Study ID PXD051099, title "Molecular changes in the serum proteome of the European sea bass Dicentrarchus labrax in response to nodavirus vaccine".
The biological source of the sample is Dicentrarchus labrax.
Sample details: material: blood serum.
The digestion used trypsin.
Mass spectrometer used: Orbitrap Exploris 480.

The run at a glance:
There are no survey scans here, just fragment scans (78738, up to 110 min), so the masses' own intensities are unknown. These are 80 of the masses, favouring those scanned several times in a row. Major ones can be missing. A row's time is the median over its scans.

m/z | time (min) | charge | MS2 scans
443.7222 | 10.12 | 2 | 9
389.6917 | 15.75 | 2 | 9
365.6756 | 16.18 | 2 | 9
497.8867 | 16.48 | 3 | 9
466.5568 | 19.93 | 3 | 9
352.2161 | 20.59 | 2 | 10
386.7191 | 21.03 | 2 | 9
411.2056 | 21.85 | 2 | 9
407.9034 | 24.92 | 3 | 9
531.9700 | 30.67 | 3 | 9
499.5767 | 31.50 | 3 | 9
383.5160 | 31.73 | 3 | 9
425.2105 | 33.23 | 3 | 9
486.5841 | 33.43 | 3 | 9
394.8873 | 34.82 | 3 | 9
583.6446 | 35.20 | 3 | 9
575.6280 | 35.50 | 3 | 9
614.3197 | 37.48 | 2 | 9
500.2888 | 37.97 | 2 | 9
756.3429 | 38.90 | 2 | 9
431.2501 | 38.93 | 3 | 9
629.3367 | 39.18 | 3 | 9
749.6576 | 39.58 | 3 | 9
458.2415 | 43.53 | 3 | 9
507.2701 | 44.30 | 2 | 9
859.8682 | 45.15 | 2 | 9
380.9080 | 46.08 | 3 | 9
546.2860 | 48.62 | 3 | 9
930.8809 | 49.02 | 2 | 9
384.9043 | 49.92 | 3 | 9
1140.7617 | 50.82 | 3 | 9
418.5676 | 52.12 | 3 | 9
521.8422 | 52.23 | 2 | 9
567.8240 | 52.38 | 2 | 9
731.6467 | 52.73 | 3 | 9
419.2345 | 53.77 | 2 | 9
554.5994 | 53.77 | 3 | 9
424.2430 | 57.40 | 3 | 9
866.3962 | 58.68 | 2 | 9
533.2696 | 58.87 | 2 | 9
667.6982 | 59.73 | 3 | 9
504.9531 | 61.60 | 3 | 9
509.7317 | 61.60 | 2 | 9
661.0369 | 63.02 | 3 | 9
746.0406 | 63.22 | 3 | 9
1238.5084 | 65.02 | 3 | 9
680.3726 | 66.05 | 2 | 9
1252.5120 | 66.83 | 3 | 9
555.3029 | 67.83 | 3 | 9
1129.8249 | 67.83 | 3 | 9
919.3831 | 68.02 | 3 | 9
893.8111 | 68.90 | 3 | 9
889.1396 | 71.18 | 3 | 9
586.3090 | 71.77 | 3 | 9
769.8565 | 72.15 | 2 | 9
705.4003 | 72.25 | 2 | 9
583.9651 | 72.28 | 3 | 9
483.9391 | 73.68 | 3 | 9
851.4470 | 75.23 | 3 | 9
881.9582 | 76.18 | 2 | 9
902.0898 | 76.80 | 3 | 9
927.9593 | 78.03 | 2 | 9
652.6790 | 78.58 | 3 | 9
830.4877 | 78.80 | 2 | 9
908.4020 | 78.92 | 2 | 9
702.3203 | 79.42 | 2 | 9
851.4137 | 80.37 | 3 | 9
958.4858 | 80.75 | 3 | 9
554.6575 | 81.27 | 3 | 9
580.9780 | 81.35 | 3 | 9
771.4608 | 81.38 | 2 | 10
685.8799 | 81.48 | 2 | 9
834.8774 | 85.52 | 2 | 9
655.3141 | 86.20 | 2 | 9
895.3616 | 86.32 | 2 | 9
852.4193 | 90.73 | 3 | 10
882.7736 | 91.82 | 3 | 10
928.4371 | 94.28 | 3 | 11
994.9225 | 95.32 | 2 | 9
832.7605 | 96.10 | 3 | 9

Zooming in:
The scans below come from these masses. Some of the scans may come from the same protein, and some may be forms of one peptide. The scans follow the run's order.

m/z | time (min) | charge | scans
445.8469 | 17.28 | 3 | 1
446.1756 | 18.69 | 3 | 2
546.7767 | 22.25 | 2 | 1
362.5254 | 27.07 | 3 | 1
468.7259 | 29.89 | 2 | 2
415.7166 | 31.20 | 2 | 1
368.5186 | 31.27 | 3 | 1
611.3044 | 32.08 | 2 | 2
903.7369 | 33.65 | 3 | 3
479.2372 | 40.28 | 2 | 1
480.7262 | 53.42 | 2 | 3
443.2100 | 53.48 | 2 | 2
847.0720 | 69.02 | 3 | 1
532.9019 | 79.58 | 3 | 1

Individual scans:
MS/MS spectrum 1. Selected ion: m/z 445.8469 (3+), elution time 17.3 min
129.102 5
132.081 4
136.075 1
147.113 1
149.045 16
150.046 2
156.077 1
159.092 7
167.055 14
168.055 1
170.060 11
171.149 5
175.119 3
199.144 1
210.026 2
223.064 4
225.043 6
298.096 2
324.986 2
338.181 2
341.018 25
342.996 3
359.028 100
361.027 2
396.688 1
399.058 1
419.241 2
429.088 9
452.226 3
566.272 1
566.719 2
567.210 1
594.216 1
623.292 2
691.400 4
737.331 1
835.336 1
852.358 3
Proposed peptide: WC(+57.02)HDNGNNYR [0.90]
Source protein: Fibronectin (fn1b, A0A8C4HY70)
Assignments: [(136.075, "imm Y"), (159.092, "imm W"), (175.119, "y1"), (338.181, "y2"), (452.226, "y3"), (566.272, "y4"), (566.719, "y9-NH3++"), (623.292, "y5"), (737.331, "y6"), (835.336, "y7-NH3"), (852.358, "y7")]

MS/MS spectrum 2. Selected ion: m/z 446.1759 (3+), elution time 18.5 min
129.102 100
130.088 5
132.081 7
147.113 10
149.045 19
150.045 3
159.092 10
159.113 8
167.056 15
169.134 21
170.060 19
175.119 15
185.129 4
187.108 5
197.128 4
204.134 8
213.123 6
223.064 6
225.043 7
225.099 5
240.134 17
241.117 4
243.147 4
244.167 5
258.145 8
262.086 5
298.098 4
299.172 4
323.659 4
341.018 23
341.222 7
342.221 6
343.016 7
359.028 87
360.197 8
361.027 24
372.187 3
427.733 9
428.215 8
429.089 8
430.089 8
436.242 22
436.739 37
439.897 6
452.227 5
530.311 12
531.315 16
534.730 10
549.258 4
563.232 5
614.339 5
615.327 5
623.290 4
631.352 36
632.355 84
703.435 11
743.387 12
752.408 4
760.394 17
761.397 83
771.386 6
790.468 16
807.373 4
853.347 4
Proposed peptide: WC(+57.02)HDN(+0.98)GNNYR [0.40]
Source protein: Fibronectin (fn1b, A0A8C4HY70), if the peptide is right
Assignments: [(159.092, "imm W"), (175.119, "y1"), (452.227, "y3"), (623.290, "y5"), (853.347, "y7")]

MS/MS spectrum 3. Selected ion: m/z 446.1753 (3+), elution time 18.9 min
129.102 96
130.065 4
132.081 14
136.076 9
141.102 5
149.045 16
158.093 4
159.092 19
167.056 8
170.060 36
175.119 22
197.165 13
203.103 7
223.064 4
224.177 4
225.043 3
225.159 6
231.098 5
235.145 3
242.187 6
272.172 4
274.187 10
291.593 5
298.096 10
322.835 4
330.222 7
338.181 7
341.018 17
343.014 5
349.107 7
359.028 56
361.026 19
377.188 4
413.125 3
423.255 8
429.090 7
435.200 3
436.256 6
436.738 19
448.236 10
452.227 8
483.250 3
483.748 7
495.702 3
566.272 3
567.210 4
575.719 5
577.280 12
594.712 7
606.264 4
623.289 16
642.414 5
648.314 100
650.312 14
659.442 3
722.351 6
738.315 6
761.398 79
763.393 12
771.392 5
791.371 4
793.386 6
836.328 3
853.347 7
Against scan 1, the neutral mass is about 0.99 Da heavier. Recurring here: scan 1's y1, y2, y3, y4 and y5. Shifted by that mass: scan 1's y6 to 738.315, y7 to 853.347.
Proposed peptide: WC(+57.02)HDN(+0.98)GNNYR [0.99]
Source protein: Fibronectin (fn1b, A0A8C4HY70)
Assignments: [(136.076, "imm Y"), (158.093, "y1-NH3"), (159.092, "imm W"), (175.119, "y1"), (338.181, "y2"), (349.107, "b5-NH3++"), (435.200, "y3-NH3"), (452.227, "y3"), (495.702, "y8++"), (566.272, "y4"), (567.210, "y9-NH3++"), (575.719, "y9++"), (606.264, "y5-NH3"), (623.289, "y5"), (738.315, "y6"), (836.328, "y7-NH3"), (853.347, "y7")]

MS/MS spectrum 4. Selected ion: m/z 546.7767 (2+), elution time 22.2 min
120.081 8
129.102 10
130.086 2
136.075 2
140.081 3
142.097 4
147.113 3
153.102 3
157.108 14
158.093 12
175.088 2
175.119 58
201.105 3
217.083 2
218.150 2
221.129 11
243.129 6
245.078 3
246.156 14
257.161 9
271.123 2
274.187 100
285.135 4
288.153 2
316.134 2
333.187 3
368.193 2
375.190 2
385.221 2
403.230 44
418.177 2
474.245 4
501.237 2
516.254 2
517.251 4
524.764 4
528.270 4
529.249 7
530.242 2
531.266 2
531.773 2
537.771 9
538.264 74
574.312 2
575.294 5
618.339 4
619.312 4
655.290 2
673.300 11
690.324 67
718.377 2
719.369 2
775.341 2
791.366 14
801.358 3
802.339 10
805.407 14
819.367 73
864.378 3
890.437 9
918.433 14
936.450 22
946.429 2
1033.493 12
Proposed peptide: RMSVTDEVR [0.99]
Source protein: Vitellogenin domain-containing protein (pum2, A0A8C4FGP8)
Assignments: [(157.108, "y1-H2O"), (158.093, "y1-NH3"), (175.119, "y1"), (217.083, "int. TD"), (245.078, "int. DE"), (257.161, "y2-NH3"), (271.123, "b2-NH3"), (274.187, "y2"), (288.153, "b2"), (385.221, "y3-H2O"), (403.230, "y3"), (474.245, "b4"), (501.237, "y4-NH3"), (537.771, "precursor-H2O++"), (538.264, "precursor-NH3++"), (575.294, "b5"), (619.312, "y5"), (673.300, "b6-NH3"), (690.324, "b6"), (718.377, "y6"), (791.366, "a7"), (801.358, "b7-H2O"), (802.339, "b7-NH3"), (805.407, "y7"), (819.367, "b7"), (890.437, "a8"), (918.433, "b8"), (936.450, "y8")]

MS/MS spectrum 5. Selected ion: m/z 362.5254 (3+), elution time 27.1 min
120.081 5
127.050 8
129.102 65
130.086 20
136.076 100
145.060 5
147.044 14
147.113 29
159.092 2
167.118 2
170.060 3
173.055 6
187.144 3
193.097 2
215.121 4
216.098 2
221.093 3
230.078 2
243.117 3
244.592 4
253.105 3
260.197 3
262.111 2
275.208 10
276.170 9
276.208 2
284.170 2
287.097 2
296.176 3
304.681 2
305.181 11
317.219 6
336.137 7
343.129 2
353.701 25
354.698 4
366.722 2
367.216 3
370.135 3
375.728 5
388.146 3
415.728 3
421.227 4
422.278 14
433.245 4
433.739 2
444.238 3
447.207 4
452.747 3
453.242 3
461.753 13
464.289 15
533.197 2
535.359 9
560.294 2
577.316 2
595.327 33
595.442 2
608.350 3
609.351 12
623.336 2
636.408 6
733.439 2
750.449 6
Proposed peptide: YGDNTLFKK [0.99]
Source protein: Fibronectin (fn1b, A0A8C4HY70)
Assignments: [(120.081, "imm F"), (129.102, "y1-H2O"), (130.086, "y1-NH3"), (136.076, "imm Y"), (145.060, "int. GD-CO"), (147.113, "y1"), (173.055, "int. GD"), (193.097, "a2"), (216.098, "int. NT"), (221.093, "b2"), (230.078, "int. DN"), (275.208, "y2"), (276.170, "int. FK"), (287.097, "int. GDN"), (366.722, "y6-H2O++"), (367.216, "y6-NH3++"), (375.728, "y6++"), (388.146, "int. GDNT"), (422.278, "y3"), (433.245, "y7++"), (452.747, "y8-H2O++"), (453.242, "y8-NH3++"), (461.753, "y8++"), (533.197, "b5-H2O"), (535.359, "y4"), (636.408, "y5"), (750.449, "y6")]

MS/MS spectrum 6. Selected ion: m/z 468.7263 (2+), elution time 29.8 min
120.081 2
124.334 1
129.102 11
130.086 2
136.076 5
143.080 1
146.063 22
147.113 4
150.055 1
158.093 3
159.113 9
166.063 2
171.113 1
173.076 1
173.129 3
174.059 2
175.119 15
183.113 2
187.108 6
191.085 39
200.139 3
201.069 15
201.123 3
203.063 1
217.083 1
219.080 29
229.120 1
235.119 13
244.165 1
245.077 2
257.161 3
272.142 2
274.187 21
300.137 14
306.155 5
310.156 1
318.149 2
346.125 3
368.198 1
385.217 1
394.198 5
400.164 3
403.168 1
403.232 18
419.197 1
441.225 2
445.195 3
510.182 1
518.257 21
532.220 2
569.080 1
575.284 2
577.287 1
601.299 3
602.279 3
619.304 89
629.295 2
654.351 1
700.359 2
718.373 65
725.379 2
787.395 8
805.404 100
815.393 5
Relative to scan 4, the neutral mass is about 156.10 Da lighter. The peaks in common include that scan's y1, y2, y3, y5, y6 and y7. Shifted by that mass: scan 4's b4 to 318.149 (b3 here), b5 to 419.197 (b4 here).
Proposed peptide: MSVTDEVR [0.99]
Source protein: Vitellogenin domain-containing protein (pum2, A0A8C4FGP8)
Assignments: [(158.093, "y1-NH3"), (159.113, "int. SV-CO"), (173.129, "int. VT-CO"), (175.119, "y1"), (183.113, "int. VT-H2O"), (187.108, "int. SV"), (191.085, "a2"), (201.069, "b2-H2O"), (201.123, "int. VT"), (217.083, "int. TD"), (219.080, "b2"), (229.120, "int. EV"), (245.077, "int. DE"), (257.161, "y2-NH3"), (274.187, "y2"), (300.137, "b3-H2O"), (310.156, "y5++"), (318.149, "b3"), (346.125, "int. TDE"), (385.217, "y3-H2O"), (394.198, "y7-H2O++"), (403.232, "y3"), (419.197, "b4"), (445.195, "int. VTDE"), (518.257, "y4"), (601.299, "y5-H2O"), (602.279, "y5-NH3"), (619.304, "y5"), (700.359, "y6-H2O"), (718.373, "y6"), (787.395, "y7-H2O"), (805.404, "y7")]

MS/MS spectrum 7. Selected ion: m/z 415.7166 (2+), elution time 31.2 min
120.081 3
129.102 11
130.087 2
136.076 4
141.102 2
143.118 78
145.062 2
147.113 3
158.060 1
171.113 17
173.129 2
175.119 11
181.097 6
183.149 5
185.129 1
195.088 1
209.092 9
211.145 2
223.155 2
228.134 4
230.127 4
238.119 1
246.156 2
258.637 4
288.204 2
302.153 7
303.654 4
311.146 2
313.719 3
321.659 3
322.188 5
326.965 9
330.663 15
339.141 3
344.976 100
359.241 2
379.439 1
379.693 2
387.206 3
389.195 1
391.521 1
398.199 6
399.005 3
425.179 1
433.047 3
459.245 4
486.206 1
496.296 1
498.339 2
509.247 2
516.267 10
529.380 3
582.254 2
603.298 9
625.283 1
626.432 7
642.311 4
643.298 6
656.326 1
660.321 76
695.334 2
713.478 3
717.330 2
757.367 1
Proposed peptide: GLGSGHFR [0.99]
Source protein: Fibronectin (fn1b, A0A8C4HY70)
Assignments: [(120.081, "imm F"), (143.118, "a2"), (145.062, "int. GS"), (171.113, "b2"), (175.119, "y1"), (195.088, "int. GH"), (228.134, "b3"), (258.637, "y4++"), (302.153, "y5++"), (321.659, "y6-H2O++"), (322.188, "y2"), (330.663, "y6++"), (339.141, "int. GSGH"), (387.206, "y7++"), (459.245, "y3"), (509.247, "b6"), (516.267, "y4"), (603.298, "y5"), (642.311, "y6-H2O"), (643.298, "y6-NH3"), (660.321, "y6")]

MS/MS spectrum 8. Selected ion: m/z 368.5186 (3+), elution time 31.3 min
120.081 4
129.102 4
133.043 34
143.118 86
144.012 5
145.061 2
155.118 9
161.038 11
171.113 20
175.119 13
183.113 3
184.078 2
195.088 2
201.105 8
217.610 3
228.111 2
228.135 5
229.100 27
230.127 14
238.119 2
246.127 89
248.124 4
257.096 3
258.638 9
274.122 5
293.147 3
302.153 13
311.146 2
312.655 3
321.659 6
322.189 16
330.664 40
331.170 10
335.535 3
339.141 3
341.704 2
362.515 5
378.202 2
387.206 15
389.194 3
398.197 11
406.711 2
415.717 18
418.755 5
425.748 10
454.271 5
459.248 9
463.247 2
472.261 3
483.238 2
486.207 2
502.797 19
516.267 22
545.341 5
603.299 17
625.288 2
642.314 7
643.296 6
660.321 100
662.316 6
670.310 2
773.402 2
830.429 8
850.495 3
Compared with scan 7, the neutral mass is about 273.12 Da heavier. The peaks in common include scan 7's y3, y4, y4++, y5, y5++, y6, y6++ and y7++.
Proposed peptide: C(+57.02)LGLGSGHFR [0.99]
Source protein: Fibronectin (fn1b, A0A8C4HY70)
Assignments: [(120.081, "imm F"), (133.043, "a1"), (143.118, "int. LG-CO"), (145.061, "int. GS"), (171.113, "int. LG"), (175.119, "y1"), (195.088, "int. GH"), (228.135, "int. GLG"), (230.127, "y3++"), (246.127, "a2"), (258.638, "y4++"), (274.122, "b2"), (293.147, "y5-H2O++"), (302.153, "y5++"), (321.659, "y6-H2O++"), (322.189, "y2"), (330.664, "y6++"), (339.141, "int. GSGH"), (362.515, "precursor-H2O+++"), (378.202, "y7-H2O++"), (387.206, "y7++"), (406.711, "y8-H2O++"), (415.717, "y8++"), (459.248, "y3"), (472.261, "y9++"), (483.238, "b5-H2O"), (516.267, "y4"), (603.299, "y5"), (642.314, "y6-H2O"), (643.296, "y6-NH3"), (660.321, "y6"), (773.402, "y7"), (830.429, "y8")]

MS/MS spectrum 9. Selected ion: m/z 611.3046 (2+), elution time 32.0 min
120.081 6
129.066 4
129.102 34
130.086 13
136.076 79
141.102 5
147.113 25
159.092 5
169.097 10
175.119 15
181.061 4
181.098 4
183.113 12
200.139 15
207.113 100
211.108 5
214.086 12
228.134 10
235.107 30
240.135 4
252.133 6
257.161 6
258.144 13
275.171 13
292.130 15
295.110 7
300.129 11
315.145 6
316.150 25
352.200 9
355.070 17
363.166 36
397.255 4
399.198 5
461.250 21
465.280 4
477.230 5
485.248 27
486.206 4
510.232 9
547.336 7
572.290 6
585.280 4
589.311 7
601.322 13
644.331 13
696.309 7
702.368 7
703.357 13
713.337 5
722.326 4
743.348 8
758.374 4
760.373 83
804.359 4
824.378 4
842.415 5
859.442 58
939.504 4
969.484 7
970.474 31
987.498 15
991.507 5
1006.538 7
Proposed peptide: AYQVGNQWQK [0.99]
Source protein: Fibronectin (fn1b, A0A8C4HY70)
Assignments: [(129.102, "y1-H2O"), (130.086, "y1-NH3"), (136.076, "imm Y"), (147.113, "y1"), (159.092, "imm W"), (200.139, "int. QV-CO"), (207.113, "a2"), (228.134, "int. QV"), (235.107, "b2"), (257.161, "y2-H2O"), (258.144, "y2-NH3"), (275.171, "y2"), (292.130, "int. YQ"), (300.129, "int. GNQ"), (315.145, "int. QW"), (363.166, "b3"), (399.198, "int. QVGN"), (461.250, "y3"), (486.206, "int. GNQW"), (589.311, "y4"), (703.357, "y5"), (743.348, "b7-H2O"), (760.373, "y6"), (842.415, "y7-NH3"), (859.442, "y7"), (970.474, "y8-NH3"), (987.498, "y8")]

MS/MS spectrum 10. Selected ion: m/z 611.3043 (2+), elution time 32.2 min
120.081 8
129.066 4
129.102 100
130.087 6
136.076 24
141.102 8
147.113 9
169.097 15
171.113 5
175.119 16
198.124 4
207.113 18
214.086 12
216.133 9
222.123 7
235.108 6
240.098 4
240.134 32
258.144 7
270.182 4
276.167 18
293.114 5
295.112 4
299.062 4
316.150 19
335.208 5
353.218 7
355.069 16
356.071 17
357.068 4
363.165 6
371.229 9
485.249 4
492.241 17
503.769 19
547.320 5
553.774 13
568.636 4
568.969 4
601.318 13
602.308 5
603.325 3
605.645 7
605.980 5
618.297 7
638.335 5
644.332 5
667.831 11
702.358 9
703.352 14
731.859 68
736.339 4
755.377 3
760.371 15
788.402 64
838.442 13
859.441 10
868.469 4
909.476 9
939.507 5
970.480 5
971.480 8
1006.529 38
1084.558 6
The same precursor as scan 9 and at about the same time. The peaks in common include scan 9's b2, b3, y1, y5, y6 and y7.
Proposed peptide: AYQVGNQWQK [0.99]
Source protein: Fibronectin (fn1b, A0A8C4HY70)
Assignments: [(129.102, "y1-H2O"), (130.087, "y1-NH3"), (136.076, "imm Y"), (147.113, "y1"), (207.113, "a2"), (235.108, "b2"), (258.144, "y2-NH3"), (363.165, "b3"), (703.352, "y5"), (760.371, "y6"), (859.441, "y7"), (970.480, "y8-NH3")]

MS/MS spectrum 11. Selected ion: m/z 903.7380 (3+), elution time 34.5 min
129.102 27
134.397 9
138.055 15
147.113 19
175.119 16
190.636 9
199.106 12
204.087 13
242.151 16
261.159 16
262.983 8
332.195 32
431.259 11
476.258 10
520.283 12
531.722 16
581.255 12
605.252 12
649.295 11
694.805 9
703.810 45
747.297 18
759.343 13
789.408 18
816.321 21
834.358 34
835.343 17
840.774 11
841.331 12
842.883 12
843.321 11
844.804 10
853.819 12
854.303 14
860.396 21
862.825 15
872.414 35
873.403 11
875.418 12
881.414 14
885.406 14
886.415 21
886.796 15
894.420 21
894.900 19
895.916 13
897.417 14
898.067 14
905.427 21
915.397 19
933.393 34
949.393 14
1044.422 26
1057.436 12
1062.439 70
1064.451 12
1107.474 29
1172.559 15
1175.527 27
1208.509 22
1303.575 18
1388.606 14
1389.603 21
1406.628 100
Proposed peptide: no confident match

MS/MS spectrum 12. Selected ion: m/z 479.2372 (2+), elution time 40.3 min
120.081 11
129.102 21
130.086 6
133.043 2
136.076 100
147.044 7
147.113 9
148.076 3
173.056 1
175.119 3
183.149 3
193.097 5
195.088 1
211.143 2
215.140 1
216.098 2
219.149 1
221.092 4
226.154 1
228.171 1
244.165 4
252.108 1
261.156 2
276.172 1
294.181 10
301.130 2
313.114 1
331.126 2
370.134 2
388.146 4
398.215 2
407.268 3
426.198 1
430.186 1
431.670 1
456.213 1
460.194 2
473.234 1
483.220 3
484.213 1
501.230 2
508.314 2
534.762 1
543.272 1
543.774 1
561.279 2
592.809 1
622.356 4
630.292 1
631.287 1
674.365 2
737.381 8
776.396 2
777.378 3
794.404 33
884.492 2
Relative to scan 5, this peptide measures about 128.09 Da lighter. The peaks in common include that scan's b2 and y1. Shifted by that mass: scan 5's y3 to 294.181 (y2 here), y4 to 407.268 (y3 here), y5 to 508.314 (y4 here), y6 to 622.356 (y5 here).
Proposed peptide: YGDNTLFK [0.99]
Source protein: Fibronectin (fn1b, A0A8C4HY70)
Assignments: [(120.081, "imm F"), (129.102, "y1-H2O"), (130.086, "y1-NH3"), (136.076, "imm Y"), (147.113, "y1"), (173.056, "int. GD"), (193.097, "a2"), (215.140, "int. TL"), (216.098, "int. NT"), (221.092, "b2"), (276.172, "y2-H2O"), (294.181, "y2"), (313.114, "int. DNT-H2O"), (331.126, "int. DNT"), (388.146, "int. GDNT"), (407.268, "y3"), (508.314, "y4"), (622.356, "y5"), (737.381, "y6"), (776.396, "y7-H2O"), (777.378, "y7-NH3"), (794.404, "y7")]

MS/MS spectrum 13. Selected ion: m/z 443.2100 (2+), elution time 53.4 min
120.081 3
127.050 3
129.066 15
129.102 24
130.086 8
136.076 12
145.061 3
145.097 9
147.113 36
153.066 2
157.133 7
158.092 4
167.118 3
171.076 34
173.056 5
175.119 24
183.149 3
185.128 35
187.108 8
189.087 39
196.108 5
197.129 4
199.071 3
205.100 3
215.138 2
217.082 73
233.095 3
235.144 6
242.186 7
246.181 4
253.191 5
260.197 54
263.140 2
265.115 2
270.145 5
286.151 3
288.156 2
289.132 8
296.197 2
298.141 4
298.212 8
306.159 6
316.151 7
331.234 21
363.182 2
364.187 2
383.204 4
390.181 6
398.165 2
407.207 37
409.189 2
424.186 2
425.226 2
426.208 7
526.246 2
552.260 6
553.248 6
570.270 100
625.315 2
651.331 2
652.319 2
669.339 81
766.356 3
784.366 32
Proposed peptide: not identified

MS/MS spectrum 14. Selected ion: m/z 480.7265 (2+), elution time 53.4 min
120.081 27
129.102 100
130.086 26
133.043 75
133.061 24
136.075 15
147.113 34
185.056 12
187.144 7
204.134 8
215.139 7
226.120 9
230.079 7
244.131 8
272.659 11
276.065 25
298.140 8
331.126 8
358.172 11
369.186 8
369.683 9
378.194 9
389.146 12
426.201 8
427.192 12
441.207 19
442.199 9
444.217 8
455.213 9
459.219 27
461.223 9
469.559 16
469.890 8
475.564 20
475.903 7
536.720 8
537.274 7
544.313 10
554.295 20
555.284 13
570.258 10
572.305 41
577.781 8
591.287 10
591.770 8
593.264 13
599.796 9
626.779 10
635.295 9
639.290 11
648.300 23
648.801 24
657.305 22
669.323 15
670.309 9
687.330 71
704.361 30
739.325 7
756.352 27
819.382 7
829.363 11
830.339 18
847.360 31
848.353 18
Proposed peptide: unidentified

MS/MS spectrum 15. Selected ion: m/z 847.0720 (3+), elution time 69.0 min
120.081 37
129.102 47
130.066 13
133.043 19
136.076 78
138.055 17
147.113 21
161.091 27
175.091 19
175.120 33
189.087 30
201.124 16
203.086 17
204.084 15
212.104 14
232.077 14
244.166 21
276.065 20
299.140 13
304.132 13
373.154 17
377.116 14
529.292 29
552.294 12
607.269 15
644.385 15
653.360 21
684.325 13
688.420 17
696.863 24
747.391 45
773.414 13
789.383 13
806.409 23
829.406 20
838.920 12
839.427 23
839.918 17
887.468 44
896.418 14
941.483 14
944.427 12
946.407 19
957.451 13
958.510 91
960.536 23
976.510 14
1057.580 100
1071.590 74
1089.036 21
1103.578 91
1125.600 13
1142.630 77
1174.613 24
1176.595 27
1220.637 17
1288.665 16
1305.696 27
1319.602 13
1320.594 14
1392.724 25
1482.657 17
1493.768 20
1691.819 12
Proposed peptide: TSSSPVSC(+57.02)HATGFYPNSATLIWR [0.90]
Source protein: MHC class Ia antigen (Dila-UA, G9BBU5)
Assignments: [(120.081, "imm F"), (133.043, "imm C(cam)"), (136.076, "imm Y"), (161.091, "a2"), (175.120, "y1"), (189.087, "b2"), (529.292, "y9++"), (688.420, "y5"), (960.536, "y8"), (1057.580, "y9"), (1089.036, "y19++"), (1220.637, "y10"), (1482.657, "b14")]

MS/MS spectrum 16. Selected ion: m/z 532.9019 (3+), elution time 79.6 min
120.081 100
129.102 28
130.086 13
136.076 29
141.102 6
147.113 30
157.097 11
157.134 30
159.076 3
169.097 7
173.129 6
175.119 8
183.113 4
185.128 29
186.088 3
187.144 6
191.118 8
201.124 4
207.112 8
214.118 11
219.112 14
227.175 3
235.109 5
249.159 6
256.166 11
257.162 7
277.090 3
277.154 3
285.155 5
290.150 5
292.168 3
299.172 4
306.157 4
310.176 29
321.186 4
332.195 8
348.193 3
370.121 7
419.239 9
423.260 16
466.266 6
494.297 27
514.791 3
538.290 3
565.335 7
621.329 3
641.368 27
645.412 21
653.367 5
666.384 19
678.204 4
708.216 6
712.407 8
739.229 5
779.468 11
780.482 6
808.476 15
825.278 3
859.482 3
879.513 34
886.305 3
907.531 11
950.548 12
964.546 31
Proposed peptide: unknown
A peptide near this m/z would explain some peaks: VGGALTVTAFK (2+), giving y1 147.113, b2 157.097, b3 214.118, b4 285.155, y4 466.266, y5 565.335, y6 666.384, y7 779.468, y10 964.546

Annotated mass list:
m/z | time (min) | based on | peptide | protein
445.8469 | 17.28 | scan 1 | WC(+57.02)HDNGNNYR | fn1b
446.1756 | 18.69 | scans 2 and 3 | WC(+57.02)HDN(+0.98)GNNYR | fn1b
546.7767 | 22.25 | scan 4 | RMSVTDEVR | pum2
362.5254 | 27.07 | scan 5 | YGDNTLFKK | fn1b
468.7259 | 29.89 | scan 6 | MSVTDEVR | pum2
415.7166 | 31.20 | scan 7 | GLGSGHFR | fn1b
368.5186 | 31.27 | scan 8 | C(+57.02)LGLGSGHFR | fn1b
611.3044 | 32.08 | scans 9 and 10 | AYQVGNQWQK | fn1b
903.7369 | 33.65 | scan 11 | not assigned | -
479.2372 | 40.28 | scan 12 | YGDNTLFK | fn1b
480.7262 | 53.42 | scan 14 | not assigned | -
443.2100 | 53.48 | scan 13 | not assigned | -
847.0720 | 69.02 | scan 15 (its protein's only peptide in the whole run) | TSSSPVSC(+57.02)HATGFYPNSATLIWR | Dila-UA (rests on one peptide)
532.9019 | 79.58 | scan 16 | not assigned | -

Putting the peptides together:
- Scans 1, 3, 5, 7, 8, 9, 10 and 12: 6 peptides of Fibronectin (fn1b, A0A8C4HY70). These scans cover residues 2221-2230, 2236-2245, 2287-2296 and 2336-2344 of its 2368 residues. Scan 2 may belong here too.
- Scans 4 and 6: 2 peptides of Vitellogenin domain-containing protein (pum2, A0A8C4FGP8). These scans cover residues 490-498 of its 3248 residues.